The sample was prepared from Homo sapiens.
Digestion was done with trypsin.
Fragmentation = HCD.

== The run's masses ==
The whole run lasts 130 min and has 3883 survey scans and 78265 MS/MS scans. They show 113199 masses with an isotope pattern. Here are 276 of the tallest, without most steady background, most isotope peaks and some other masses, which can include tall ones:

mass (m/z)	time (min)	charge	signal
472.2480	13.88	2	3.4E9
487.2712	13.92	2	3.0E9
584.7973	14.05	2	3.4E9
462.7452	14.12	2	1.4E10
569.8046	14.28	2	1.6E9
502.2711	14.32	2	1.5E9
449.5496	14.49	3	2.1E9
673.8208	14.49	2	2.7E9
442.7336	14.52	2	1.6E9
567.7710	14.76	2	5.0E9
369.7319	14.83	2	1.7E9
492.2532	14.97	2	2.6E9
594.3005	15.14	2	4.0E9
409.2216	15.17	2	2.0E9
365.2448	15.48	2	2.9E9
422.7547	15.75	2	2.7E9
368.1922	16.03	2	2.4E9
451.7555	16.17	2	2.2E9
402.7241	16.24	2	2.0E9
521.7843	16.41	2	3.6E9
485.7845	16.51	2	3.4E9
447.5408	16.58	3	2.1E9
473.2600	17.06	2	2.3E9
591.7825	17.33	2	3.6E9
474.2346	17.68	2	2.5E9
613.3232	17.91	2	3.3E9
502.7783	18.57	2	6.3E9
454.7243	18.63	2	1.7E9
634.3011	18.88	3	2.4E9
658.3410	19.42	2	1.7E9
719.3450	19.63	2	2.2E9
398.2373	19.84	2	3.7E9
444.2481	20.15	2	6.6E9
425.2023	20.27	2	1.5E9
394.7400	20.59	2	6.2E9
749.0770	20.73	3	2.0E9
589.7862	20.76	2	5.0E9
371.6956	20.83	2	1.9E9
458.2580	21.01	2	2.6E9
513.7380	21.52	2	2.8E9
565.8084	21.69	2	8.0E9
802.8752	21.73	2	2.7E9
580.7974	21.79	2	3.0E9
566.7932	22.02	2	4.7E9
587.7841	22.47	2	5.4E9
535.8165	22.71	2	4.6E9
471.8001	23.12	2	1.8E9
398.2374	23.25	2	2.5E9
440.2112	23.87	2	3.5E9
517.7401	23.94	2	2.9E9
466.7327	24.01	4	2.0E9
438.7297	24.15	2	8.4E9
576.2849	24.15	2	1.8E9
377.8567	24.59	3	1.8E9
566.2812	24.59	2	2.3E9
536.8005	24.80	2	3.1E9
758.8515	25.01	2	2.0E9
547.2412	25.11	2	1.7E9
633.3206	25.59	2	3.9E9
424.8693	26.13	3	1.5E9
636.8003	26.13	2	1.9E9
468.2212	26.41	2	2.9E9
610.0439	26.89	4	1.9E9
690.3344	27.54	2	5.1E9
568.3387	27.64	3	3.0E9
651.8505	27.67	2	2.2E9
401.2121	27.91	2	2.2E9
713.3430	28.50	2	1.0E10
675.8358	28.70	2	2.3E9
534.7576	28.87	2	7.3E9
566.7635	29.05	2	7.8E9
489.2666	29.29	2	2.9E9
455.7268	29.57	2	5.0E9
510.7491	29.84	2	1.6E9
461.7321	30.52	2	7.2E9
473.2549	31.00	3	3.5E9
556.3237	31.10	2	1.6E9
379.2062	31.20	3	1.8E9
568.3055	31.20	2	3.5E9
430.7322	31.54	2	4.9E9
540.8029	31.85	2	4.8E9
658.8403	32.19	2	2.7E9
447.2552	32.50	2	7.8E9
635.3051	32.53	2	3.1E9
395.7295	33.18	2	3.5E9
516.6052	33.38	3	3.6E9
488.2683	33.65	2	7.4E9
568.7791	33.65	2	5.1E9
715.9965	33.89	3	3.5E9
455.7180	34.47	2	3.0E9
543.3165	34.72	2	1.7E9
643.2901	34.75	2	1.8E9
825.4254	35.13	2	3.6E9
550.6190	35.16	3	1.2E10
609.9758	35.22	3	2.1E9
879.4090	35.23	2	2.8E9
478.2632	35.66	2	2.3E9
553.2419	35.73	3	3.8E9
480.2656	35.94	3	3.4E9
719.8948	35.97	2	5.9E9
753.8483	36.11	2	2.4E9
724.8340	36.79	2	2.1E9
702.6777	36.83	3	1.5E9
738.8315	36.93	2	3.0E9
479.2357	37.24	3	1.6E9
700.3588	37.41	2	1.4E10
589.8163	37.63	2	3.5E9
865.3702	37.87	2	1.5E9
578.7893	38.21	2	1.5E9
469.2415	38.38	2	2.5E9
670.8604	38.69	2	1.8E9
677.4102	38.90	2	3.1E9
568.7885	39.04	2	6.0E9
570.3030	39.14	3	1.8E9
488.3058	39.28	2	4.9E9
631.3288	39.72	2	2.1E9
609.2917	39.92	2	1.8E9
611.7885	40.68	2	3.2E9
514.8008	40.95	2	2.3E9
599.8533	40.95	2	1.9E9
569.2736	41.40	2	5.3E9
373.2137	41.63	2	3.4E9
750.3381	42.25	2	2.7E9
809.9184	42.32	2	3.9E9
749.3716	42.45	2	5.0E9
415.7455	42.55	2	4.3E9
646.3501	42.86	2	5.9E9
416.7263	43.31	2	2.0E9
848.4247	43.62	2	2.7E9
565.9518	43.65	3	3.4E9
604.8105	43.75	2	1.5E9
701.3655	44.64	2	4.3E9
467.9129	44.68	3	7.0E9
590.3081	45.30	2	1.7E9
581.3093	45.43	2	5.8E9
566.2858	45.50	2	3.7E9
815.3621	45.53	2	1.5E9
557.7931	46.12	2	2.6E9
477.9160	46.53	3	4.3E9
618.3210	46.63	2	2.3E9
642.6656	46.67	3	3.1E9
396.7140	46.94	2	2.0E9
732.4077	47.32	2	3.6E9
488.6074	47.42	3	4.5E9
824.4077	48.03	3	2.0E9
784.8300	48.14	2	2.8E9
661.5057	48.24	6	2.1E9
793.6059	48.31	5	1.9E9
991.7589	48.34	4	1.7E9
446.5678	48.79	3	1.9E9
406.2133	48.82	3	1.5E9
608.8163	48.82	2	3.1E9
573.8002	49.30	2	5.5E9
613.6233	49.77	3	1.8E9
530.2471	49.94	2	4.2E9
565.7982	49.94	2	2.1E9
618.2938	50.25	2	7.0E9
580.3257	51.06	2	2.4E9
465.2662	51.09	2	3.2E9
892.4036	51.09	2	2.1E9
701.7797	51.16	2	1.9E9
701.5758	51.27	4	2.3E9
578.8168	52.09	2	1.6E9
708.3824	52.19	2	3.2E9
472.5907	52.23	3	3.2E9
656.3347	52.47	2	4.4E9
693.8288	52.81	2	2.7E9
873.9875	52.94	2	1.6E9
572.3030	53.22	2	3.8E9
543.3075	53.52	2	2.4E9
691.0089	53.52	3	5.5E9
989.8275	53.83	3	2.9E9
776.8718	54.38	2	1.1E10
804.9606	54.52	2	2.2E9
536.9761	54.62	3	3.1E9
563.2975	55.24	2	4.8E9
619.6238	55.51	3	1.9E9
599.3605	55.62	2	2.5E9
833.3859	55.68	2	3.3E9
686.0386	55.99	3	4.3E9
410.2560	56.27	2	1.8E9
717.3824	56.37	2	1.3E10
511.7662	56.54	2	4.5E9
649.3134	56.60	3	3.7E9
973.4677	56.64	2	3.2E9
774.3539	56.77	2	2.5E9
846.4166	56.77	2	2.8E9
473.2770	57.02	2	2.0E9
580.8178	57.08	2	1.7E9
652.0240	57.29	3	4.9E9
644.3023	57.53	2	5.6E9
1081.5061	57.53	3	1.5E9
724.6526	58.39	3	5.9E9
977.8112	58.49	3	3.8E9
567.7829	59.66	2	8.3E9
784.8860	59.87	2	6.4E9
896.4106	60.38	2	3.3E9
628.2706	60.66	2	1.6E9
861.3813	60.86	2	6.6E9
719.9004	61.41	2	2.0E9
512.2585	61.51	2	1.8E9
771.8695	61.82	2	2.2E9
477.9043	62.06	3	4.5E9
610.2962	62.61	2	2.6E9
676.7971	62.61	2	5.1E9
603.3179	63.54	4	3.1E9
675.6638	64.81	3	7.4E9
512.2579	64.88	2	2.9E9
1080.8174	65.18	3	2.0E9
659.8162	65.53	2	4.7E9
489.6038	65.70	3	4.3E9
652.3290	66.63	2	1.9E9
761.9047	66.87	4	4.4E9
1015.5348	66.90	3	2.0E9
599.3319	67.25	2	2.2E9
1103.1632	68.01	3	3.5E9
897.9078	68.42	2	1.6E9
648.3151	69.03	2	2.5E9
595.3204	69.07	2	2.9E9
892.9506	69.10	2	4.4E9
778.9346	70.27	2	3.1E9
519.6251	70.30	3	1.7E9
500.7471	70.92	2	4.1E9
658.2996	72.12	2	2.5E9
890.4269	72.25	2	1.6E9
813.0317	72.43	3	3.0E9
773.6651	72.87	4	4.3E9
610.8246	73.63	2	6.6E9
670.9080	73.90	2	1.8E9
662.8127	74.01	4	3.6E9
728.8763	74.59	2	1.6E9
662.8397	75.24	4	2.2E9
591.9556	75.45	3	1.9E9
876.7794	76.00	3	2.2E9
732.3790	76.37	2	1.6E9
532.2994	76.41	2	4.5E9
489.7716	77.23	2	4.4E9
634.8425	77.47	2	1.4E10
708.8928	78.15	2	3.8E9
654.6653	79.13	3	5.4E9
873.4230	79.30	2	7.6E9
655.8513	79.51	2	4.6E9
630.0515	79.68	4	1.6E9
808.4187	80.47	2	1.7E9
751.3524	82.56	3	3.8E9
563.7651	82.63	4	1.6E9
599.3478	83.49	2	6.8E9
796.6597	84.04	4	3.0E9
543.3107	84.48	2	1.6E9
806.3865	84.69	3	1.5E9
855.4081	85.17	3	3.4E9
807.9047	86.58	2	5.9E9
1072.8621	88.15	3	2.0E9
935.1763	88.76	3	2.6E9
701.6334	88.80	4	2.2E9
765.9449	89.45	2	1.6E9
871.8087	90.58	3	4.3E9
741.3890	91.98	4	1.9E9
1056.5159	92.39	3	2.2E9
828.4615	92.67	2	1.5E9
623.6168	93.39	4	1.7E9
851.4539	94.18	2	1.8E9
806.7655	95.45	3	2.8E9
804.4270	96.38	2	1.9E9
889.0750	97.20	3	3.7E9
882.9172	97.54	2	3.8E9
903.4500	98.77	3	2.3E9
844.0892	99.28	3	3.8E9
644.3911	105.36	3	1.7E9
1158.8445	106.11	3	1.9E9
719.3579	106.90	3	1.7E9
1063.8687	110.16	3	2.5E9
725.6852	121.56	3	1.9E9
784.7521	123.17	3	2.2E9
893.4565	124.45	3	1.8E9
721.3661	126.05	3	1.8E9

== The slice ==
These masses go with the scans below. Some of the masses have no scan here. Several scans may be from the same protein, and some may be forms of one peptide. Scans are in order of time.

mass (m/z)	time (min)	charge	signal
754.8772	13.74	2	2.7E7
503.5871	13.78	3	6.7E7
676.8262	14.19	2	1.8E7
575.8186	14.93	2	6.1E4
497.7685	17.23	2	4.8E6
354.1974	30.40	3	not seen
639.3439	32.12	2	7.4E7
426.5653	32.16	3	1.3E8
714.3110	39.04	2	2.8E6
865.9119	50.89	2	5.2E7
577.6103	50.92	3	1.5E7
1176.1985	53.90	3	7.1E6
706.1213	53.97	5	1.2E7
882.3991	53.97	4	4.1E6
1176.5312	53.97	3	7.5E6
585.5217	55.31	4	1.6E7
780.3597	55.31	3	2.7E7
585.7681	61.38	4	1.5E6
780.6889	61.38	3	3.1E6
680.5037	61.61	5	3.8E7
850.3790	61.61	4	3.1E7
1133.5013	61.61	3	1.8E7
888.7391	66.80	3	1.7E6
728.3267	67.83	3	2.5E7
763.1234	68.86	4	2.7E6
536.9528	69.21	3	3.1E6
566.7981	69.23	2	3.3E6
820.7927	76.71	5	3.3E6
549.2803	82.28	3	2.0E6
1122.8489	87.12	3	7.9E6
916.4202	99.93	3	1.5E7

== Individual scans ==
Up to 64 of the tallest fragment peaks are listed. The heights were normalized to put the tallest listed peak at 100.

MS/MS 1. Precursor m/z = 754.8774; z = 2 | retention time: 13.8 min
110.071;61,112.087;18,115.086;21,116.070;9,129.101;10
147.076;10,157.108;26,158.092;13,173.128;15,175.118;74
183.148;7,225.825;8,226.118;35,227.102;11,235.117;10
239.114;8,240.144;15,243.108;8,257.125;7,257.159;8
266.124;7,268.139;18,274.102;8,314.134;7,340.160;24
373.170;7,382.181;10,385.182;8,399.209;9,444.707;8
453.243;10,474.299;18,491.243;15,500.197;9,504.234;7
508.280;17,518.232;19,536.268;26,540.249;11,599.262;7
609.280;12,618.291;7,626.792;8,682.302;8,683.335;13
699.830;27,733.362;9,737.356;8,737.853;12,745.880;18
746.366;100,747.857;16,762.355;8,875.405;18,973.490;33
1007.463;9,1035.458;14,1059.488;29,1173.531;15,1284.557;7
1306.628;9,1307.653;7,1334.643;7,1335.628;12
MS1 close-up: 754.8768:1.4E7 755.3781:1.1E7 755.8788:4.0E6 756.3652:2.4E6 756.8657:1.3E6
Ions assigned: 110.071 is immonium H, 112.087 is immonium R-NH3, 157.108 is y1-H2O, 158.092 is y1-NH3, 175.118 is y1, 227.102 is internal PE, 235.117 is internal HP, 243.108 is internal QN, 257.159 is y2-NH3, 268.139 is b2-NH3, 274.102 is internal ESG, 314.134 is internal PES, 373.170 is b6-NH3++, 382.181 is b3-NH3, 399.209 is b3, 444.707 is b8-H2O++, 474.299 is y4, 500.197 is internal PESGE, 518.232 is b9++, 536.268 is b4, 599.262 is internal PESGEV, 609.280 is b11-H2O++, 618.291 is b11++, 745.880 is p-H2O++, 746.366 is p-NH3++, 762.355 is b6, 973.490 is y9, 1007.463 is a9, 1035.458 is b9, 1334.643 is b12, 1335.628 is y12-NH3
Proposed peptides: {"RQNHPESGEVTVR": "99%"}
Protein: Histone acetyltransferase p300 (EP300, Q09472)

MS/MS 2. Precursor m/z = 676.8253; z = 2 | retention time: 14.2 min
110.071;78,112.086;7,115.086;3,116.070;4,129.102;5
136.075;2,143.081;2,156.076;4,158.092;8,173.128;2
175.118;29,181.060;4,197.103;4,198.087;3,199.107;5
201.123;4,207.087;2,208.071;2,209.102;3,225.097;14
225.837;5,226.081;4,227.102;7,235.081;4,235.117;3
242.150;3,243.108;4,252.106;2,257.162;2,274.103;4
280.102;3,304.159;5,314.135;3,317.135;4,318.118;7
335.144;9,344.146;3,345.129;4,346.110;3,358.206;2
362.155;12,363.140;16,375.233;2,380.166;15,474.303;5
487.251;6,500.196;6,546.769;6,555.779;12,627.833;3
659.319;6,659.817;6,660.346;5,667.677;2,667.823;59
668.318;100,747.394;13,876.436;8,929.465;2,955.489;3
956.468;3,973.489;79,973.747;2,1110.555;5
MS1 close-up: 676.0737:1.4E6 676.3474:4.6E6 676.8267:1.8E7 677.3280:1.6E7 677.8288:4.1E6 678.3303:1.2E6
Compared with scan 1, this peptide measures about 156.10 Da lighter. Recurring here: that scan's y1, y4 and y9. Moved by the same mass: that scan's b3 to 243.108 (b2 here), b4 to 380.166 (b3 here).
Ions assigned: 110.071 is immonium H, 112.086 is immonium R-NH3, 158.092 is y1-NH3, 173.128 is internal VT-CO, 175.118 is y1, 199.107 is internal PE-CO, 201.123 is internal VT, 225.097 is b2-H2O, 226.081 is b2-NH3, 227.102 is internal PE, 235.117 is internal HP, 243.108 is b2, 252.106 is internal NH, 257.162 is y2-NH3, 274.103 is internal ESG, 314.135 is internal PES, 358.206 is y3-NH3, 362.155 is b3-H2O, 363.140 is b3-NH3, 375.233 is y3, 380.166 is b3, 474.303 is y4, 487.251 is y9++, 500.196 is internal PESGE, 546.769 is y10-H2O++, 555.779 is y10++, 667.823 is p-H2O++, 668.318 is p-NH3++, 747.394 is y7, 876.436 is y8, 955.489 is y9-H2O, 956.468 is y9-NH3, 973.489 is y9, 1110.555 is y10
Proposed peptides: {"QNHPESGEVTVR": "99%"}
Protein: Histone acetyltransferase p300 (EP300, Q09472)

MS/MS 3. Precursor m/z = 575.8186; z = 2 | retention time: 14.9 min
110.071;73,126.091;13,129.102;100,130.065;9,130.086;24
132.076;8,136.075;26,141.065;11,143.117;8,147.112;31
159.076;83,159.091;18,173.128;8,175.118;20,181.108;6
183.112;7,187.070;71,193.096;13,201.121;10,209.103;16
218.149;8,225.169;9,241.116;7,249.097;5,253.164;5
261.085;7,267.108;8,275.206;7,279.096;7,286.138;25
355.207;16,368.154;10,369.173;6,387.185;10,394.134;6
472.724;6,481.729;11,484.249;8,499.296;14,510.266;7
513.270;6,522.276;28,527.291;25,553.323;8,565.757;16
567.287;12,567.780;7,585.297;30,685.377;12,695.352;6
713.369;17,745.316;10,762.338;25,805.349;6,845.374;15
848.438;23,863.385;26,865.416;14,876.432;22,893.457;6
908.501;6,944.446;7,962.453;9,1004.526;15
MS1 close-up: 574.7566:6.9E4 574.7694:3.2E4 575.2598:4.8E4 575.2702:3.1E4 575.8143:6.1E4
Ions assigned: 129.102 is y1-H2O, 130.086 is y1-NH3, 136.075 is immonium Y, 147.112 is y1, 159.091 is immonium W, 253.164 is b2-NH3, 275.206 is y2, 499.296 is a4, 510.266 is b4-NH3, 527.291 is b4, 685.377 is a5, 713.369 is b5, 848.438 is a6, 876.432 is b6, 1004.526 is b7
Proposed peptides: {"RLQEWYKK": "98%"}
Protein: Histone acetyltransferase p300 (EP300, Q09472) (or a close relative)

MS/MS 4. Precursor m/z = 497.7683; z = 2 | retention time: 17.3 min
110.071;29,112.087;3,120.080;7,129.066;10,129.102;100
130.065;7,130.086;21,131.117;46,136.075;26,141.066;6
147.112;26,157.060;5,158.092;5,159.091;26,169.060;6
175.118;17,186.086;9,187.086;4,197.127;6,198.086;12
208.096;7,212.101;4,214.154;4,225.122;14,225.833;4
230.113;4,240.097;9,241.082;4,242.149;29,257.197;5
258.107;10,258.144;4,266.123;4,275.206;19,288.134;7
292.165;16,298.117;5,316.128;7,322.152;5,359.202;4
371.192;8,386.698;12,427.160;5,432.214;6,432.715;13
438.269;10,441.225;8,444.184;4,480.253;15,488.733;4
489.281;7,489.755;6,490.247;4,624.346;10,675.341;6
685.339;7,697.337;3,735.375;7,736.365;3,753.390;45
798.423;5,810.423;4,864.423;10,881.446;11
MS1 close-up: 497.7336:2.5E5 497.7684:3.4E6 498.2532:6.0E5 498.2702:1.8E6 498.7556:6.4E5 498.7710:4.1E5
Relative to scan 3, the neutral mass is about 156.10 Da lighter. Recurring here: scan 3's y1 and y2. Moved by the same mass: that scan's b4 to 371.192 (b3 here).
Ions assigned: 129.102 is y1-H2O, 130.086 is y1-NH3, 136.075 is immonium Y, 147.112 is y1, 159.091 is immonium W, 214.154 is a2, 225.122 is b2-NH3, 242.149 is b2, 257.197 is y2-H2O, 275.206 is y2, 371.192 is b3, 432.715 is y6-NH3++, 438.269 is y3, 441.225 is y6++, 444.184 is internal QEW, 624.346 is y4, 735.375 is y5-H2O, 736.365 is y5-NH3, 753.390 is y5, 864.423 is y6-NH3, 881.446 is y6
Proposed peptides: {"LQEWYKK": "99%"}
Protein: Histone acetyltransferase p300 (EP300, Q09472) (or a close relative)

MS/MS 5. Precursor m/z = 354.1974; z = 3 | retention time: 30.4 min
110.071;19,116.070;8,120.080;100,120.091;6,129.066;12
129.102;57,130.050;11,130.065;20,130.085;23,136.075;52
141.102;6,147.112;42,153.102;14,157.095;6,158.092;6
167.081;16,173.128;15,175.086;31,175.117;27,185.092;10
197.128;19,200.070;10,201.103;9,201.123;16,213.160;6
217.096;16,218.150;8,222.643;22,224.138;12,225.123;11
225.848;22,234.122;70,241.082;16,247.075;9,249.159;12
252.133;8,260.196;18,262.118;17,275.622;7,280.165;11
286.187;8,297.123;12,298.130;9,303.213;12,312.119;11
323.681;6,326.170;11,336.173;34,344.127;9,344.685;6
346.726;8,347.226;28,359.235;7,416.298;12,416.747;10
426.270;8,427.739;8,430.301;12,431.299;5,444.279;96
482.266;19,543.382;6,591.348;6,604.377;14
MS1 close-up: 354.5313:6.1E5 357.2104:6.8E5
Ions assigned: 158.092 is y1-NH3, 175.117 is y1, 201.103 is a2, 286.187 is y2-NH3, 303.213 is y2, 344.127 is b3, 359.235 is y6++, 416.298 is y3, 416.747 is y7++, 482.266 is y8++, 604.377 is y5
Proposed peptides: {"PMDLSTIKR": "90%"}
Protein: Histone acetyltransferase p300 (EP300, Q09472) (or a close relative)

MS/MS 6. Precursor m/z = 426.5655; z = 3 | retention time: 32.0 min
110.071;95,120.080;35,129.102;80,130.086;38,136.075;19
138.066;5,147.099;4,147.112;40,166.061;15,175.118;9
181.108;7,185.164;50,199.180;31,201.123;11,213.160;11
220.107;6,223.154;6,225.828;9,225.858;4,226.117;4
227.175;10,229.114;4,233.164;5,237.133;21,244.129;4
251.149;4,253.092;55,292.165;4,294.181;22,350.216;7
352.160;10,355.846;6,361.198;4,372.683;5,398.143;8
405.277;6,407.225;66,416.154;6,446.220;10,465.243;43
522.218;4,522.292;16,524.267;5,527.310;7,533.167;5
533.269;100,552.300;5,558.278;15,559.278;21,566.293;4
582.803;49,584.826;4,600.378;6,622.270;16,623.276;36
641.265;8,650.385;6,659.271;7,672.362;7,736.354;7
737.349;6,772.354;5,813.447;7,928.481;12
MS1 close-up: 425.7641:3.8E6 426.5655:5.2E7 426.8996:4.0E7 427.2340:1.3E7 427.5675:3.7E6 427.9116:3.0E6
Ions assigned: 110.071 is immonium H, 120.080 is immonium F, 129.102 is y1-H2O, 130.086 is y1-NH3, 136.075 is immonium Y, 147.112 is y1, 185.164 is a2, 213.160 is b2, 237.133 is internal VH, 244.129 is internal KD, 253.092 is internal HD, 292.165 is internal YK, 294.181 is y2, 350.216 is b3, 352.160 is internal VHD, 407.225 is y6++, 416.154 is internal HDY, 465.243 is b4, 522.218 is internal DYKD, 522.292 is y4, 524.267 is y8-H2O++, 533.269 is y8++, 566.293 is b9++, 582.803 is y9++, 650.385 is y5, 813.447 is y6, 928.481 is y7
Proposed peptides: {"IVHDYKDIFK": "99%"}
Protein: Histone acetyltransferase p300 (EP300, Q09472)

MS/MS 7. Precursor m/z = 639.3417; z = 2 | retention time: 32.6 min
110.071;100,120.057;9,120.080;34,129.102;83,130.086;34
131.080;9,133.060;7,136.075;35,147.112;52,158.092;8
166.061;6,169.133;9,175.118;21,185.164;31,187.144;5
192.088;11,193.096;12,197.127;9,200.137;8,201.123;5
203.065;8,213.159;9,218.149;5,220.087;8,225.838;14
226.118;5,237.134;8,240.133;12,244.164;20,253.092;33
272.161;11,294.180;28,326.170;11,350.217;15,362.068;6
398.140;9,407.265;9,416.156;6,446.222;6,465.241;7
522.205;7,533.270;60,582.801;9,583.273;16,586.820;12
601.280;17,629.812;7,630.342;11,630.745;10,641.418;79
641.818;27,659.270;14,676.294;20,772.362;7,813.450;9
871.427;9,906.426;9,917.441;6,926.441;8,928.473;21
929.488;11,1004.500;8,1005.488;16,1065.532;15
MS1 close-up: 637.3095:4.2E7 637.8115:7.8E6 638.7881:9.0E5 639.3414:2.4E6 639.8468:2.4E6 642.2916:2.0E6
Same neutral mass as scan 6, at another charge. The peaks in common include that scan's b3, b4, y1, y2, y6, y7, y8++ and y9++.
Ions assigned: 110.071 is immonium H, 120.080 is immonium F, 129.102 is y1-H2O, 130.086 is y1-NH3, 136.075 is immonium Y, 147.112 is y1, 185.164 is a2, 213.159 is b2, 237.134 is internal VH, 253.092 is internal HD, 294.180 is y2, 350.217 is b3, 407.265 is y3, 416.156 is internal HDY, 465.241 is b4, 533.270 is y8++, 582.801 is y9++, 630.342 is p-H2O++, 813.450 is y6, 871.427 is b7, 928.473 is y7, 1065.532 is y8
Proposed peptides: {"IVHDYKDIFK": "99%"}
Protein: Histone acetyltransferase p300 (EP300, Q09472)

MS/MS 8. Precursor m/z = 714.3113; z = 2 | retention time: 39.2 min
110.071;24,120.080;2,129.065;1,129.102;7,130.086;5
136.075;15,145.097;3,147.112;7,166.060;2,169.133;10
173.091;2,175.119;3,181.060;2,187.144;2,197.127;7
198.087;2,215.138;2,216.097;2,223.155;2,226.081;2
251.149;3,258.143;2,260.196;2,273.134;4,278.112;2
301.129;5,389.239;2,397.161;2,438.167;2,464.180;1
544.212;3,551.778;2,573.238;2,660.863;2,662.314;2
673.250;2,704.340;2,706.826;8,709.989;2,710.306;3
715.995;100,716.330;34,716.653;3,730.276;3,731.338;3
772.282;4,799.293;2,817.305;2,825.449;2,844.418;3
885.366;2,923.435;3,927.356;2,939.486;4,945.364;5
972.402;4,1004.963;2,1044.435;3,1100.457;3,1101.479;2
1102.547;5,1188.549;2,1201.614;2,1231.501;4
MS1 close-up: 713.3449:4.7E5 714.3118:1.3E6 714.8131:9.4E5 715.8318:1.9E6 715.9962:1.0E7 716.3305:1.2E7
Ions assigned: 136.075 is immonium Y, 169.133 is a2, 175.119 is y1, 197.127 is b2, 772.282 is y6, 885.366 is y7, 972.402 is y8, 1100.457 is y9, 1231.501 is y10
Proposed peptides: {"PVMQSLGYC[Carbamidomethyl]C[Carbamidomethyl]GR": "90%"}
Protein: Histone acetyltransferase p300 (EP300, Q09472) (or a close relative)

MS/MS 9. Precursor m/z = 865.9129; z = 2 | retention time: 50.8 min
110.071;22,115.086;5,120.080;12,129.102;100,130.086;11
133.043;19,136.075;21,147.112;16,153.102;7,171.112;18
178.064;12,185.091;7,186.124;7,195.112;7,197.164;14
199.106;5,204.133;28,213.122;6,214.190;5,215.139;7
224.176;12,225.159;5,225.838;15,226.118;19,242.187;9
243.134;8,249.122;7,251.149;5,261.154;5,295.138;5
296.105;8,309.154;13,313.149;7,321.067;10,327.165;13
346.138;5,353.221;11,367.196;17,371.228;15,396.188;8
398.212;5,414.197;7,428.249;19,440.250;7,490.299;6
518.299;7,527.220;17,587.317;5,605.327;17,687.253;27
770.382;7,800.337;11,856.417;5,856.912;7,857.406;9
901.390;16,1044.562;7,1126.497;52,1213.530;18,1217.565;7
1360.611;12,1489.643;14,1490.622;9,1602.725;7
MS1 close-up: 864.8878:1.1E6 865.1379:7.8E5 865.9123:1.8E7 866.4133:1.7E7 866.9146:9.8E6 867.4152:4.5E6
Ions assigned: 120.080 is immonium F, 129.102 is y1-H2O, 130.086 is y1-NH3, 133.043 is immonium C(cam), 136.075 is immonium Y, 147.112 is y1, 185.091 is internal SP, 186.124 is y2-H2O, 204.133 is y2, 214.190 is a2, 215.139 is internal TL, 224.176 is b2-H2O, 225.159 is b2-NH3, 226.118 is internal PQ, 242.187 is b2, 243.134 is internal LE, 295.138 is internal SPQ-H2O, 309.154 is internal PQT-H2O, 313.149 is internal SPQ, 321.067 is internal C[Carbamidomethyl]C[Carbamidomethyl], 327.165 is internal PQT, 353.221 is b3-H2O, 367.196 is y3, 371.228 is b3, 414.197 is internal SPQT, 440.250 is internal PQTL, 490.299 is a4, 518.299 is b4, 527.220 is y4, 587.317 is b5-H2O, 605.327 is b5, 687.253 is y5, 800.337 is y6, 856.912 is p-H2O++, 857.406 is p-NH3++, 901.390 is y7, 1044.562 is b9, 1126.497 is y9, 1213.530 is y10, 1360.611 is y11, 1489.643 is y12, 1602.725 is y13
Proposed peptides: {"KLEFSPQTLC[Carbamidomethyl]C[Carbamidomethyl]YGK": "99%"}
Protein: Histone acetyltransferase p300 (EP300, Q09472)

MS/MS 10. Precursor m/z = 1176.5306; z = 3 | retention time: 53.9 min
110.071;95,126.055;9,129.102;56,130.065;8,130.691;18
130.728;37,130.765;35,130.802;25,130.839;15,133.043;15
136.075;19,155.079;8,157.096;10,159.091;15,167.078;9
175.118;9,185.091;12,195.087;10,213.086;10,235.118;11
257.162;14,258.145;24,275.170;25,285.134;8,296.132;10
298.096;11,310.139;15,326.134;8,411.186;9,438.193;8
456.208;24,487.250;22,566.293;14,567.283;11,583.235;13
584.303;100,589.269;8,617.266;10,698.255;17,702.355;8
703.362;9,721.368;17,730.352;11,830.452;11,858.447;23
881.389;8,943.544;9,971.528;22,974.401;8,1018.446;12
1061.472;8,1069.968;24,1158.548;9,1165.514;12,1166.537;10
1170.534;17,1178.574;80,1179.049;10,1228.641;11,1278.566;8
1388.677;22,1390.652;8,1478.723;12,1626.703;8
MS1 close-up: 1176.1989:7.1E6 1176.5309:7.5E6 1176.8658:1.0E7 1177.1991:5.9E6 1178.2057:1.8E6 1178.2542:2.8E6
Ions assigned: 110.071 is immonium H, 129.102 is y1-H2O, 133.043 is immonium C(cam), 136.075 is immonium Y, 157.096 is internal PS-CO, 159.091 is immonium W, 185.091 is internal PS, 195.087 is internal GH, 213.086 is internal PD, 235.118 is internal HP, 257.162 is y2-H2O, 258.145 is y2-NH3, 275.170 is y2, 285.134 is internal FH, 296.132 is internal TGH, 298.096 is internal HC[Carbamidomethyl], 310.139 is internal PPD, 411.186 is internal PPSE, 487.250 is y4, 566.293 is y5-H2O, 567.283 is y5-NH3, 583.235 is internal PPSEGD, 584.303 is y5, 721.368 is y6, 830.452 is a8, 858.447 is b8, 881.389 is y7, 971.528 is b9, 1018.446 is y8, 1069.968 is y18++, 1165.514 is y9, 1170.534 is p-NH3+++, 1228.641 is b11, 1388.677 is b12, 1626.703 is b28++
Proposed peptides: {"KLGYTTGHIWAC[Carbamidomethyl]PPSEGDDYIFHC[Carbamidomethyl]HPPDQK picked at isotope +1": "90%"}
Protein: Histone acetyltransferase p300 (EP300, Q09472)

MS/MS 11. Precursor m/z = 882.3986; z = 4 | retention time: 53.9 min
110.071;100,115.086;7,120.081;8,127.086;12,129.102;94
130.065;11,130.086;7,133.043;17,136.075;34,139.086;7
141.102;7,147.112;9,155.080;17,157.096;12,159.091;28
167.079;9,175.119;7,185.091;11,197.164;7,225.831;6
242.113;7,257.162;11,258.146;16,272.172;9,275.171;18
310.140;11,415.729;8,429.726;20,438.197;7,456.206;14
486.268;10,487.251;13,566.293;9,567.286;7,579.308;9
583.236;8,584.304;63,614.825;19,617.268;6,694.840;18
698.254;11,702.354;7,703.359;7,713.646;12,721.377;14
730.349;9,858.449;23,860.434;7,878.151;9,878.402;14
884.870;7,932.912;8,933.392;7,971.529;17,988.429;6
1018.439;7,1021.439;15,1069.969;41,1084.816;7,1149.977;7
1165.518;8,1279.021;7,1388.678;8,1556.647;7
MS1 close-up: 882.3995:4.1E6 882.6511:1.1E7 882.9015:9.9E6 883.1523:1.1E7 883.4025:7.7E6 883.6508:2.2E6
Ions assigned: 110.071 is immonium H, 120.081 is immonium F, 129.102 is y1-H2O, 130.086 is y1-NH3, 133.043 is immonium C(cam), 136.075 is immonium Y, 141.102 is b3-H2O++, 147.112 is y1, 157.096 is internal PS-CO, 159.091 is immonium W, 185.091 is internal PS, 257.162 is y2-H2O, 258.146 is y2-NH3, 275.171 is y2, 310.140 is internal PPD, 429.726 is b8++, 438.197 is internal PPDQ, 486.268 is b9++, 487.251 is y4, 566.293 is y5-H2O, 579.308 is b10++, 583.236 is internal PPSEGD, 584.304 is y5, 614.825 is b11++, 694.840 is b12++, 703.359 is y6-H2O, 713.646 is y18+++, 858.449 is b8, 878.151 is p-NH3++++, 878.402 is p-NH3++++ iso1, 971.529 is b9, 1018.439 is y8, 1021.439 is y17++, 1069.969 is y18++, 1084.816 is b28+++, 1149.977 is y19++, 1165.518 is y9, 1388.678 is b12
Proposed peptides: {"KLGYTTGHIWAC[Carbamidomethyl]PPSEGDDYIFHC[Carbamidomethyl]HPPDQK": "90%"}
Protein: Histone acetyltransferase p300 (EP300, Q09472)

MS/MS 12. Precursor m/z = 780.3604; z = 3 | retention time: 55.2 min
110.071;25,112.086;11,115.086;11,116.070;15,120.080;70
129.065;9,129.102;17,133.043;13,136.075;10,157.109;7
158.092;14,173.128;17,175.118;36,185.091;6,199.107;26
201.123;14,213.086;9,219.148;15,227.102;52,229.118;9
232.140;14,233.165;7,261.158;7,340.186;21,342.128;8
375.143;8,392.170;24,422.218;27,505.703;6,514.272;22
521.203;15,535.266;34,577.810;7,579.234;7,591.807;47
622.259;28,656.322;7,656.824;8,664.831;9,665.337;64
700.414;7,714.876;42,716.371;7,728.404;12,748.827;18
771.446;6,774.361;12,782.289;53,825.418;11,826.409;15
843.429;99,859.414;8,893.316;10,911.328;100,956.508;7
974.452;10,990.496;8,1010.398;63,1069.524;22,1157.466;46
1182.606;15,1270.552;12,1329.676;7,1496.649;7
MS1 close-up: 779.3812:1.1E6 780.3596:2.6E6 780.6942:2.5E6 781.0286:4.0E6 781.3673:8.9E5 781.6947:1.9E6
Ions assigned: 112.086 is immonium R-NH3, 120.080 is immonium F, 133.043 is immonium C(cam), 157.109 is y1-H2O, 158.092 is y1-NH3, 175.118 is y1, 185.091 is internal DP-CO, 199.107 is internal PE-CO, 201.123 is internal LD-CO, 213.086 is internal DP, 227.102 is internal PE, 229.118 is internal LD, 232.140 is y2, 233.165 is internal LF-CO, 261.158 is internal LF, 340.186 is internal PEL, 342.128 is internal DPE, 375.143 is y3-NH3, 392.170 is y3, 422.218 is b7++, 505.703 is y8++, 514.272 is b4, 535.266 is b9++, 579.234 is y9++, 591.807 is b10++, 622.259 is y5, 656.824 is b11-NH3++, 665.337 is b11++, 714.876 is b12++, 728.404 is b6, 748.827 is y12++, 774.361 is p-H2O+++, 782.289 is y6, 825.418 is b7-H2O, 826.409 is b7-NH3, 843.429 is b7, 859.414 is b14++, 893.316 is y7-H2O, 911.328 is y7, 974.452 is b16++, 1010.398 is y8, 1069.524 is b9, 1157.466 is y9, 1182.606 is b10, 1270.552 is y10, 1329.676 is b11, 1496.649 is y12
Proposed peptides: {"RKNDTLDPELFVEC[Carbamidomethyl]TEC[Carbamidomethyl]GR": "99%"}
Protein: Histone acetyltransferase p300 (EP300, Q09472)

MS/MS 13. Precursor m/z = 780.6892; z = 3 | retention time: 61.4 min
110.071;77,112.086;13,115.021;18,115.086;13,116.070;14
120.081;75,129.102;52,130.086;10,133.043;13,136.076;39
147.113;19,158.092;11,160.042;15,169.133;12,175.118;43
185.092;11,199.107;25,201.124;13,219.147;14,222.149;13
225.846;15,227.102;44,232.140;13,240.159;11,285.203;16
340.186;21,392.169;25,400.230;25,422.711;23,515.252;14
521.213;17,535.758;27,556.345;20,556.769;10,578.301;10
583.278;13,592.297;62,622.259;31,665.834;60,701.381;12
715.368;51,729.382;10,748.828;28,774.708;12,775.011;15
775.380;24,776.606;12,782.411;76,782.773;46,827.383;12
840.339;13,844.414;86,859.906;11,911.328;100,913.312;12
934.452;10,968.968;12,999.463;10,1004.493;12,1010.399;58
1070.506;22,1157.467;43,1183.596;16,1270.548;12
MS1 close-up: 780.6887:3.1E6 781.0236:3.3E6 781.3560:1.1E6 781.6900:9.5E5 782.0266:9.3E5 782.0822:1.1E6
Against scan 12, the neutral mass is about 0.99 Da heavier. Shared peaks include scan 12's y2, y3, y5, y7, y8, y9, y10 and y12++. Moved by the same mass, divided by the ion's charge: that scan's b4 to 515.252, b6 to 729.382, b7 to 844.414, b7++ to 422.711, b9 to 1070.506.
Ions assigned: 112.086 is immonium R-NH3, 120.081 is immonium F, 133.043 is immonium C(cam), 158.092 is y1-NH3, 175.118 is y1, 199.107 is internal PE-CO, 227.102 is internal PE, 232.140 is y2, 285.203 is b2, 340.186 is internal PEL, 392.169 is y3, 400.230 is b3, 422.711 is b7++, 515.252 is b4, 521.213 is y4, 535.758 is b9++, 592.297 is b10++, 622.259 is y5, 665.834 is b11++, 715.368 is b12++, 729.382 is b6, 748.828 is y12++, 775.011 is p-NH3+++, 827.383 is b7-NH3, 844.414 is b7, 859.906 is b14++, 911.328 is y7, 1010.399 is y8, 1070.506 is b9, 1157.467 is y9, 1183.596 is b10, 1270.548 is y10
Proposed peptides: {"RKN[Deamidated]DTLDPELFVEC[Carbamidomethyl]TEC[Carbamidomethyl]GR": "98%"}
Protein: Histone acetyltransferase p300 (EP300, Q09472)

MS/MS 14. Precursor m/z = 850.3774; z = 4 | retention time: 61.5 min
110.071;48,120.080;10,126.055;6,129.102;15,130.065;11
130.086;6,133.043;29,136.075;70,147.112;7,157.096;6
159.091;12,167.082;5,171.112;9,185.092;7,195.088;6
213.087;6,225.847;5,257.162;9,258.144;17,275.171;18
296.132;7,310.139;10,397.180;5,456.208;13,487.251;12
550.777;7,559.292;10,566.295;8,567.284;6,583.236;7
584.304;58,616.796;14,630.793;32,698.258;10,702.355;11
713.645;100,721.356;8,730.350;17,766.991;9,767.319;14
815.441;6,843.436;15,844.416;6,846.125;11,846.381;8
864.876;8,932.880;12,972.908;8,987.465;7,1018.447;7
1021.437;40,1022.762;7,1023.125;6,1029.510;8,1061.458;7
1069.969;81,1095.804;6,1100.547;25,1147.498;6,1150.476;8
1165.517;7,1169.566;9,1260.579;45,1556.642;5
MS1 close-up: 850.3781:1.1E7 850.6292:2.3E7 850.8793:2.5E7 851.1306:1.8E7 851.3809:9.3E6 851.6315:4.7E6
Against scan 11, this peptide measures about 128.08 Da lighter. Shared peaks include scan 11's y2, y4, y5, y8, y9, y17++, y18++ and y18+++. Moved by the same mass, divided by the ion's charge: scan 11's b8 to 730.350 (b7 here), b9 to 843.436 (b8 here), b11++ to 550.777 (b10++ here), b12 to 1260.579 (b11 here), b12++ to 630.793 (b11++ here).
Ions assigned: 110.071 is immonium H, 120.080 is immonium F, 129.102 is y1-H2O, 130.086 is y1-NH3, 133.043 is immonium C(cam), 136.075 is immonium Y, 147.112 is y1, 157.096 is internal PS-CO, 159.091 is immonium W, 167.082 is internal PS-H2O, 171.112 is b2, 185.092 is internal PS, 195.088 is internal GH, 213.087 is internal PD, 257.162 is y2-H2O, 258.144 is y2-NH3, 275.171 is y2, 310.139 is internal PPD, 397.180 is internal TTGH, 487.251 is y4, 550.777 is b10++, 566.295 is y5-H2O, 567.284 is y5-NH3, 583.236 is internal PPSEGD, 584.304 is y5, 630.793 is b11++, 702.355 is a7, 713.645 is y18+++, 721.356 is y6, 730.350 is b7, 766.991 is y19+++, 767.319 is y19+++ iso1, 815.441 is a8, 843.436 is b8, 846.125 is p-NH3++++, 846.381 is p-NH3++++ iso1, 864.876 is y14++, 972.908 is y16++, 1018.447 is y8, 1021.437 is y17++, 1029.510 is b9, 1061.458 is y18-NH3++, 1069.969 is y18++, 1095.804 is y28+++, 1100.547 is b10, 1147.498 is y9-H2O, 1165.517 is y9, 1260.579 is b11
Proposed peptides: {"LGYTTGHIWAC[Carbamidomethyl]PPSEGDDYIFHC[Carbamidomethyl]HPPDQK": "99%"}
Protein: Histone acetyltransferase p300 (EP300, Q09472)

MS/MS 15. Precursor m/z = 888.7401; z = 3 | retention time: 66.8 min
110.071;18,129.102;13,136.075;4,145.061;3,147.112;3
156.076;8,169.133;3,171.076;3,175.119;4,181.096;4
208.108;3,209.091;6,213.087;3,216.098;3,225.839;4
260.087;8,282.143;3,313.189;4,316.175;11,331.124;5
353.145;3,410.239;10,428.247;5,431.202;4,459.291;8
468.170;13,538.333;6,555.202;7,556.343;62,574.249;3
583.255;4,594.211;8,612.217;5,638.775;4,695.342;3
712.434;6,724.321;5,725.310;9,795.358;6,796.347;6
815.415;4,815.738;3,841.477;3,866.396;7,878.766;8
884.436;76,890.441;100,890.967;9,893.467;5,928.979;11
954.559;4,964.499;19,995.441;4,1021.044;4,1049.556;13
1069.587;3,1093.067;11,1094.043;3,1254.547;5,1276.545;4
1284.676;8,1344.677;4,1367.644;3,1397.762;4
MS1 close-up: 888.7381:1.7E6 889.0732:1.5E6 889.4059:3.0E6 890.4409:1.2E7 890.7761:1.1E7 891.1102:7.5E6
Ions assigned: 110.071 is immonium H, 136.075 is immonium Y, 156.076 is y1, 638.775 is y11++, 1276.545 is y11
Proposed peptides: {"KLGYTTGHIWAC[Carbamidomethyl]PPSEGDDYIFH": "25%"}
Protein: Histone acetyltransferase p300 (EP300, Q09472), if the peptide is right

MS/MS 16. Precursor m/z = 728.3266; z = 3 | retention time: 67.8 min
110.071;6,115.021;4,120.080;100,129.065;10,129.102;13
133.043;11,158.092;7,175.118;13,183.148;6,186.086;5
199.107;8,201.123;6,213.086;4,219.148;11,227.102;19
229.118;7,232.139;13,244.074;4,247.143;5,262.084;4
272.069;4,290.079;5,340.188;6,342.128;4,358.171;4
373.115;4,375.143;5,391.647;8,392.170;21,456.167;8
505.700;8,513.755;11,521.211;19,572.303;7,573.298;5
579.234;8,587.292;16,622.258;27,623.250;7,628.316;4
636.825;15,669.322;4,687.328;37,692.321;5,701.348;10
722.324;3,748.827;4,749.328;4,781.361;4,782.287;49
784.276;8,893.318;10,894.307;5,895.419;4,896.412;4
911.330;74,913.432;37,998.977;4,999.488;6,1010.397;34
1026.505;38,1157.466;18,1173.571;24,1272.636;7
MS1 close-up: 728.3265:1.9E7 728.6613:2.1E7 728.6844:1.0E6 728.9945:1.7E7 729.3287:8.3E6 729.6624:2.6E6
Against scan 12, this peptide measures about 156.10 Da lighter. Shared peaks include scan 12's y5, y6, y7, y8, y8++, y9, y9++ and y12++. Moved by the same mass: scan 12's b4 to 358.171 (b3 here), b6 to 572.303 (b5 here), b7 to 687.328 (b6 here), b9 to 913.432 (b8 here), b10 to 1026.505 (b9 here).
Ions assigned: 120.080 is immonium F, 133.043 is immonium C(cam), 158.092 is y1-NH3, 175.118 is y1, 199.107 is internal PE-CO, 201.123 is internal LD-CO, 213.086 is internal DP, 219.148 is internal FV-CO, 227.102 is internal PE, 229.118 is internal LD, 232.139 is y2, 244.074 is internal C[Carbamidomethyl]T-H2O, 247.143 is internal FV, 262.084 is internal C[Carbamidomethyl]T, 272.069 is internal EC[Carbamidomethyl]-H2O, 290.079 is internal EC[Carbamidomethyl], 340.188 is internal PEL, 342.128 is internal DPE, 358.171 is b3, 375.143 is y3-NH3, 391.647 is y6++, 392.170 is y3, 456.167 is y7++, 505.700 is y8++, 513.755 is b9++, 521.211 is y4, 572.303 is b5, 579.234 is y9++, 587.292 is b10++, 622.258 is y5, 628.316 is b11-NH3++, 636.825 is b11++, 669.322 is b6-H2O, 687.328 is b6, 701.348 is b12++, 722.324 is p-H2O+++, 748.827 is y12++, 749.328 is y12++ iso1, 781.361 is b13++, 782.287 is y6, 893.318 is y7-H2O, 894.307 is y7-NH3, 895.419 is b8-H2O, 896.412 is b15++, 911.330 is y7, 913.432 is b8, 1010.397 is y8, 1026.505 is b9, 1157.466 is y9, 1173.571 is b10, 1272.636 is b11
Proposed peptides: {"KNDTLDPELFVEC[Carbamidomethyl]TEC[Carbamidomethyl]GR": "99%"}
Protein: Histone acetyltransferase p300 (EP300, Q09472)

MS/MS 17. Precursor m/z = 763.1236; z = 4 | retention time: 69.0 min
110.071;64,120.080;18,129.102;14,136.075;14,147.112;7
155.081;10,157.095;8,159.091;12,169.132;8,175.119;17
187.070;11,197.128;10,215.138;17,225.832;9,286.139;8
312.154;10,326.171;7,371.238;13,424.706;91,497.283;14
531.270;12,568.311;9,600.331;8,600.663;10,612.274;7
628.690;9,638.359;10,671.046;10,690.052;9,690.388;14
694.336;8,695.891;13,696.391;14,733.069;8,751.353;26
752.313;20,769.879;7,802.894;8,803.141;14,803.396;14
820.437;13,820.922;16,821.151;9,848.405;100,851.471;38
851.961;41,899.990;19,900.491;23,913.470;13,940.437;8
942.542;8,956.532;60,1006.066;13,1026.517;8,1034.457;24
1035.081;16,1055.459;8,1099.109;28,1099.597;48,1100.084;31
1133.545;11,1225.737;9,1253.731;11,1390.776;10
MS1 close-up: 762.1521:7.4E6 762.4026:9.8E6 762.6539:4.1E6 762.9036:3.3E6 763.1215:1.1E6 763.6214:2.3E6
Ions assigned: 110.071 is immonium H, 120.080 is immonium F, 129.102 is y1-H2O, 147.112 is y1, 159.091 is immonium W, 612.274 is y11++, 752.313 is y6, 820.437 is b13++, 913.470 is b14++, 1055.459 is y9
Proposed peptides: {"KMHQIC[Carbamidomethyl]VLHHEIIWPAGFVC[Carbamidomethyl]DGC[Carbamidomethyl]LK picked at isotope +1": "60%"}
Protein: Histone acetyltransferase p300 (EP300, Q09472), if the peptide is right

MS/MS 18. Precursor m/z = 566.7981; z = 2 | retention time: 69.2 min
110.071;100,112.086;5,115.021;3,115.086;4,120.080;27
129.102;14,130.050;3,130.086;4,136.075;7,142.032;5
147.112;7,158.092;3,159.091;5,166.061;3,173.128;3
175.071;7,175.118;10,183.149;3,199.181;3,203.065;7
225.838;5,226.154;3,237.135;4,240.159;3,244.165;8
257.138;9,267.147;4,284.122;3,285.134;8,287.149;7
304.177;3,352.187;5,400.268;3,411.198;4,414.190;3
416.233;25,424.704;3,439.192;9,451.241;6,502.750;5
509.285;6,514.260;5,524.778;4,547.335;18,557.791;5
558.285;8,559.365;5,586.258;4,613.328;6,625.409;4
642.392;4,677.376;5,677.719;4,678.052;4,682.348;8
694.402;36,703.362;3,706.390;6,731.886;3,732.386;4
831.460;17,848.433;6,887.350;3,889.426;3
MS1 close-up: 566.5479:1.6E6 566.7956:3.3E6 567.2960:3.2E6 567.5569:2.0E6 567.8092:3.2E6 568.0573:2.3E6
Ions assigned: 110.071 is immonium H, 112.086 is immonium R-NH3, 120.080 is immonium F, 129.102 is y1-H2O, 130.086 is y1-NH3, 147.112 is y1, 175.071 is a2, 203.065 is b2, 226.154 is y2-H2O, 237.135 is internal VH, 244.165 is y2, 257.138 is internal HF-CO, 284.122 is b3-H2O, 285.134 is internal HF, 304.177 is internal FR, 400.268 is y3, 411.198 is a4, 416.233 is y6++, 439.192 is b4, 451.241 is internal FFR, 509.285 is y8++, 547.335 is y4, 557.791 is p-H2O++, 558.285 is p-NH3++, 586.258 is b5, 677.376 is y5-NH3, 694.402 is y5, 831.460 is y6, 889.426 is b7
Proposed peptides: {"DSVHFFRPK": "99%"}
Protein: Histone acetyltransferase p300 (EP300, Q09472)

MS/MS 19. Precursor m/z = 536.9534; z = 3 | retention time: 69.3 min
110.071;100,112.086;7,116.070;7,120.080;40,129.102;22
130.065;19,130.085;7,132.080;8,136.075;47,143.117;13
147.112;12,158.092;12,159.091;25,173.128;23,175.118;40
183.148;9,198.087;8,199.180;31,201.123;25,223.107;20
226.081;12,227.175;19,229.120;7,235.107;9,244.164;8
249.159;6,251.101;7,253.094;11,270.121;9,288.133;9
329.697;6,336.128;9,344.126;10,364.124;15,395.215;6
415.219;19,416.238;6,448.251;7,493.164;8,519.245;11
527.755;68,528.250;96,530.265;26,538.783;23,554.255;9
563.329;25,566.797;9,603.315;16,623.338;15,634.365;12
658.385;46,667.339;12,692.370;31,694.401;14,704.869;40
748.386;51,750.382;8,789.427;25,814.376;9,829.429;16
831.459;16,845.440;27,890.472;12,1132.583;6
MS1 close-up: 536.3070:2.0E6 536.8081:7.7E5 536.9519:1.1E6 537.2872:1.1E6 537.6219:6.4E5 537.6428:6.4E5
Compared with scan 18, the neutral mass is about 476.26 Da heavier. The peaks in common include scan 18's y1, y2, y5 and y6.
Ions assigned: 110.071 is immonium H, 112.086 is immonium R-NH3, 120.080 is immonium F, 129.102 is y1-H2O, 130.085 is y1-NH3, 136.075 is immonium Y, 147.112 is y1, 173.128 is a2, 201.123 is b2, 244.164 is y2, 415.219 is internal LDSV, 566.797 is y9++, 623.338 is y10++, 694.401 is y5, 704.869 is y11++, 748.386 is y12++, 831.459 is y6, 1132.583 is y9
Proposed peptides: {"ISYLDSVHFFRPK": "99%"}
Protein: Histone acetyltransferase p300 (EP300, Q09472)

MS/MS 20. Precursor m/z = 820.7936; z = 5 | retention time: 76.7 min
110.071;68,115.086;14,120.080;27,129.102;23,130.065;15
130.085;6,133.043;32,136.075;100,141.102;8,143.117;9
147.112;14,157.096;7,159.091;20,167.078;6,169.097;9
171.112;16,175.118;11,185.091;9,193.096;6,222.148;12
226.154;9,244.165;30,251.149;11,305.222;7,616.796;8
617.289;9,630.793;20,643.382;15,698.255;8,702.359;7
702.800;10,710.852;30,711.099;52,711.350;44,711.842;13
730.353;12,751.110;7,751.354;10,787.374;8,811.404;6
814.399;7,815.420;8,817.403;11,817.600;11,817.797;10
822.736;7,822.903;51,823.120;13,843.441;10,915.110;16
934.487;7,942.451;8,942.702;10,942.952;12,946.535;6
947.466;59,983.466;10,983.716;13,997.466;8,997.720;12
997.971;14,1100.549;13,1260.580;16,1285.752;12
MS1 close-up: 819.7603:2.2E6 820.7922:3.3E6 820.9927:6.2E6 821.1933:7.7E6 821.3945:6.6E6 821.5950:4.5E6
Ions assigned: 110.071 is immonium H, 120.080 is immonium F, 133.043 is immonium C(cam), 136.075 is immonium Y, 143.117 is a2, 157.096 is internal PS-CO, 159.091 is immonium W, 171.112 is b2, 175.118 is y1, 185.091 is internal PS, 226.154 is internal PK, 251.149 is internal HI, 630.793 is b11++, 643.382 is y11++, 702.359 is a7, 730.353 is b7, 843.441 is b8, 915.110 is y23+++, 947.466 is y24+++, 1100.549 is b10, 1260.580 is b11
Proposed peptides: {"LGYTTGHIWAC[Carbamidomethyl]PPSEGDDYIFHC[Carbamidomethyl]HPPD[Dehydrated]QKIPKPKR": "30%"}
Protein: Histone acetyltransferase p300 (EP300, Q09472), if the peptide is right

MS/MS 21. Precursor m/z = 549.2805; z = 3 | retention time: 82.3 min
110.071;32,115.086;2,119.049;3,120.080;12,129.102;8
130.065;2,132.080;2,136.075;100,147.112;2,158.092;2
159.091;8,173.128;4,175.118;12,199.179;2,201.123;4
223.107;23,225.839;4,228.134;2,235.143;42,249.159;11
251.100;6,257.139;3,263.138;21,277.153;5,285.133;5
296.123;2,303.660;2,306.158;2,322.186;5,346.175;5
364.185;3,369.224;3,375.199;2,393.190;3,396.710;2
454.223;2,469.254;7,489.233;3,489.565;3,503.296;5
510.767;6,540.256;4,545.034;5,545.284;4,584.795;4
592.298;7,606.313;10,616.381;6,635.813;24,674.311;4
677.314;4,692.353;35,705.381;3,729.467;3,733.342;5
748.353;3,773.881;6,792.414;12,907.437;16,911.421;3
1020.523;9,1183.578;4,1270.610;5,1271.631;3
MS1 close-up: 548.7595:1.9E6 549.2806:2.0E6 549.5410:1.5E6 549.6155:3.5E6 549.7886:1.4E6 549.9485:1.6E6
Ions assigned: 110.071 is immonium H, 120.080 is immonium F, 136.075 is immonium Y, 158.092 is y1-NH3, 173.128 is internal IS-CO, 175.118 is y1, 201.123 is internal IS, 223.107 is internal SY-CO, 235.143 is a2, 249.159 is internal YI-CO, 251.100 is internal SY, 257.139 is internal HF-CO, 263.138 is b2, 277.153 is internal YI, 285.133 is internal HF, 303.660 is y4++, 322.186 is y2, 346.175 is internal YIS-H2O, 364.185 is internal YIS, 396.710 is y6++, 454.223 is y7++, 469.254 is y3, 510.767 is y8++, 592.298 is y9++, 606.313 is y4, 635.813 is y10++, 692.353 is y11++, 705.381 is y5, 773.881 is y12++, 792.414 is y6, 907.437 is y7, 1020.523 is y8, 1183.578 is y9, 1270.610 is y10
Proposed peptides: {"VYISYLDSVHFFR": "99%"}
Protein: Histone acetyltransferase p300 (EP300, Q09472)

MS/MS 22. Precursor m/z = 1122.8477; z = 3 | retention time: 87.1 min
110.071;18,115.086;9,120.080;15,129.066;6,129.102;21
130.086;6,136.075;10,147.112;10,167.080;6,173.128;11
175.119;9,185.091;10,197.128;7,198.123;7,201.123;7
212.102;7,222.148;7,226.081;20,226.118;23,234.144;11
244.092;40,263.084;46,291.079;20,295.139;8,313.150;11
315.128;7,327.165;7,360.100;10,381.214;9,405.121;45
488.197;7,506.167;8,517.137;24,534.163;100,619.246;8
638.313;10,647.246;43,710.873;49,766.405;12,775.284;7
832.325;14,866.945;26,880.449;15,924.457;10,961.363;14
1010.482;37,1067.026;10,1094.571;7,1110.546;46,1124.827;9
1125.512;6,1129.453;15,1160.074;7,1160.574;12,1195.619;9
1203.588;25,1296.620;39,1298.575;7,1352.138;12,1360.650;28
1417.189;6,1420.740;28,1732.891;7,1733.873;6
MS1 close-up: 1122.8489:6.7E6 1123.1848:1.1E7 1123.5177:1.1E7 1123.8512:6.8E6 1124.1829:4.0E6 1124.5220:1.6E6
Ions assigned: 120.080 is immonium F, 129.102 is y1-H2O, 130.086 is y1-NH3, 147.112 is y1, 167.080 is internal PS-H2O, 173.128 is internal SL-CO, 185.091 is internal PS, 198.123 is internal QP-CO, 201.123 is internal SL, 226.081 is internal NE-H2O, 226.118 is internal QP, 234.144 is y2, 244.092 is internal NE, 263.084 is a2, 291.079 is b2, 295.139 is internal PSQ-H2O, 313.150 is internal PSQ, 315.128 is internal QGE, 327.165 is internal PQT, 381.214 is y3, 405.121 is b3, 506.167 is a4, 517.137 is b4-NH3, 534.163 is b4, 638.313 is y5, 647.246 is b5, 710.873 is y12++, 766.405 is y6, 832.325 is b7, 866.945 is y15++, 880.449 is y7, 924.457 is y16++, 961.363 is b8, 1010.482 is y18++, 1067.026 is y19++, 1094.571 is y9, 1110.546 is y20++, 1129.453 is b10-H2O, 1160.074 is y21++, 1160.574 is y21++ iso1, 1195.619 is y10, 1203.588 is y22++, 1296.620 is y24++, 1352.138 is y25-NH3++, 1360.650 is y25++, 1417.189 is y26++, 1420.740 is y12, 1732.891 is y15
Proposed peptides: {"C[Pyro-carbamidomethyl]FNEIQGESVSLGDDPSQPQTTINKEQFSK": "75%"}
Protein: Histone acetyltransferase p300 (EP300, Q09472), if the peptide is right

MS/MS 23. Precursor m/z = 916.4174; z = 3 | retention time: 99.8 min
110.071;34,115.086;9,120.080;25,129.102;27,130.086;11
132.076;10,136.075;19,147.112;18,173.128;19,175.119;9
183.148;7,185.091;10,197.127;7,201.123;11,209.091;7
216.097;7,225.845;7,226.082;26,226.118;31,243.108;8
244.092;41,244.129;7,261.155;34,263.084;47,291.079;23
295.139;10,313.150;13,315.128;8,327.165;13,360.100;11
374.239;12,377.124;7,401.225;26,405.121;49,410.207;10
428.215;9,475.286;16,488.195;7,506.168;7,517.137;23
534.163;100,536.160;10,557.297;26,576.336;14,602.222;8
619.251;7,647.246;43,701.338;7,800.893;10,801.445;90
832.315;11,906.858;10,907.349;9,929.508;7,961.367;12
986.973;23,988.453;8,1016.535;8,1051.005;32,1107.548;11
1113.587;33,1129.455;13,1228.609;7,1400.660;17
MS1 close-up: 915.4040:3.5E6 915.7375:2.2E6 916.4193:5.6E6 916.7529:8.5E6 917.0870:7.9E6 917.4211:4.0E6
Ions assigned: 120.080 is immonium F, 129.102 is y1-H2O, 130.086 is y1-NH3, 147.112 is y1, 173.128 is internal SL-CO, 185.091 is internal PS, 201.123 is internal SL, 216.097 is internal SQ, 226.082 is internal NE-H2O, 226.118 is internal QP, 244.092 is internal NE, 244.129 is y2-NH3, 261.155 is y2, 263.084 is a2, 291.079 is b2, 295.139 is internal PSQ-H2O, 313.150 is internal PSQ, 315.128 is internal QGE, 327.165 is internal PQT, 374.239 is y3, 377.124 is a3, 401.225 is y7++, 405.121 is b3, 428.215 is internal EIQG, 475.286 is y4, 506.168 is a4, 517.137 is b4-NH3, 534.163 is b4, 557.297 is y10++, 576.336 is y5, 619.251 is a5, 647.246 is b5, 800.893 is y15++, 801.445 is y7, 929.508 is y8, 961.367 is b8, 986.973 is y19++, 1016.535 is y9, 1051.005 is y20++, 1107.548 is y21++, 1113.587 is y10, 1129.455 is b10-H2O, 1228.609 is y11, 1400.660 is y13
Proposed peptides: {"C[Pyro-carbamidomethyl]FNEIQGESVSLGDDPSQPQTTINK": "75%"}
Protein: Histone acetyltransferase p300 (EP300, Q09472), if the peptide is right

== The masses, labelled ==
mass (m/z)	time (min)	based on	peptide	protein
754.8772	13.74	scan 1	RQNHPESGEVTVR	EP300
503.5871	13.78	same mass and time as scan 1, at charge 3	RQNHPESGEVTVR	EP300
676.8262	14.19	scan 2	QNHPESGEVTVR	EP300
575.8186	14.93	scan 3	RLQEWYKK	EP300 (or a close relative)
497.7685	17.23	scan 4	LQEWYKK	EP300 (or a close relative)
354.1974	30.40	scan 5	PMDLSTIKR	EP300 (or a close relative)
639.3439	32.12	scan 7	IVHDYKDIFK	EP300
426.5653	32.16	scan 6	IVHDYKDIFK	EP300
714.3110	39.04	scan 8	PVMQSLGYC[Carbamidomethyl]C[Carbamidomethyl]GR	EP300 (or a close relative)
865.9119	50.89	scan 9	KLEFSPQTLC[Carbamidomethyl]C[Carbamidomethyl]YGK	EP300
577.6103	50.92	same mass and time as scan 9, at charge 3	KLEFSPQTLC[Carbamidomethyl]C[Carbamidomethyl]YGK	EP300
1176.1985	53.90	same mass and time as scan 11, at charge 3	KLGYTTGHIWAC[Carbamidomethyl]PPSEGDDYIFHC[Carbamidomethyl]HPPDQK	EP300
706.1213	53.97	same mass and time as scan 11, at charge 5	KLGYTTGHIWAC[Carbamidomethyl]PPSEGDDYIFHC[Carbamidomethyl]HPPDQK	EP300
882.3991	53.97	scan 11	KLGYTTGHIWAC[Carbamidomethyl]PPSEGDDYIFHC[Carbamidomethyl]HPPDQK	EP300
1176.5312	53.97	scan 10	KLGYTTGHIWAC[Carbamidomethyl]PPSEGDDYIFHC[Carbamidomethyl]HPPDQK picked at isotope +1	EP300
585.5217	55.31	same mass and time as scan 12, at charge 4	RKNDTLDPELFVEC[Carbamidomethyl]TEC[Carbamidomethyl]GR	EP300
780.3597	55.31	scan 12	RKNDTLDPELFVEC[Carbamidomethyl]TEC[Carbamidomethyl]GR	EP300
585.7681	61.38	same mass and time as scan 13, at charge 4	RKN[Deamidated]DTLDPELFVEC[Carbamidomethyl]TEC[Carbamidomethyl]GR	EP300
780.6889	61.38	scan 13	RKN[Deamidated]DTLDPELFVEC[Carbamidomethyl]TEC[Carbamidomethyl]GR	EP300
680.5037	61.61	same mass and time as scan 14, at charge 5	LGYTTGHIWAC[Carbamidomethyl]PPSEGDDYIFHC[Carbamidomethyl]HPPDQK	EP300
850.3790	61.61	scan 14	LGYTTGHIWAC[Carbamidomethyl]PPSEGDDYIFHC[Carbamidomethyl]HPPDQK	EP300
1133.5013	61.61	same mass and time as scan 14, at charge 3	LGYTTGHIWAC[Carbamidomethyl]PPSEGDDYIFHC[Carbamidomethyl]HPPDQK	EP300
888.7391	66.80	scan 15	KLGYTTGHIWAC[Carbamidomethyl]PPSEGDDYIFH (only a guess)	EP300, if the peptide is right
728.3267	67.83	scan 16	KNDTLDPELFVEC[Carbamidomethyl]TEC[Carbamidomethyl]GR	EP300
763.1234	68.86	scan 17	KMHQIC[Carbamidomethyl]VLHHEIIWPAGFVC[Carbamidomethyl]DGC[Carbamidomethyl]LK picked at isotope +1 (uncertain)	EP300, if the peptide is right
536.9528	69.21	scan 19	ISYLDSVHFFRPK	EP300
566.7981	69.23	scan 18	DSVHFFRPK	EP300
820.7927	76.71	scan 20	LGYTTGHIWAC[Carbamidomethyl]PPSEGDDYIFHC[Carbamidomethyl]HPPD[Dehydrated]QKIPKPKR (only a guess)	EP300, if the peptide is right
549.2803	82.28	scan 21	VYISYLDSVHFFR	EP300
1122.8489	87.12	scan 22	C[Pyro-carbamidomethyl]FNEIQGESVSLGDDPSQPQTTINKEQFSK (uncertain)	EP300, if the peptide is right
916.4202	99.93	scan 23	C[Pyro-carbamidomethyl]FNEIQGESVSLGDDPSQPQTTINK (uncertain)	EP300, if the peptide is right

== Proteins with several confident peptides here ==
- Scans 1, 2, 3, 4, 5, 6, 7, 8, 9, 10, 11, 12, 13, 14, 16, 18, 19 and 21: 15 peptides of Histone acetyltransferase p300 (EP300, Q09472). These scans cover residues 1096-1104, 1155-1180, 1234-1252, 1312-1324, 1393-1407, 1427-1456, 1462-1469 and 1479-1488 of its 2414 residues. 4 of the peptides could also come from a close relative. Scans 15, 17, 20, 22 and 23 may belong here too.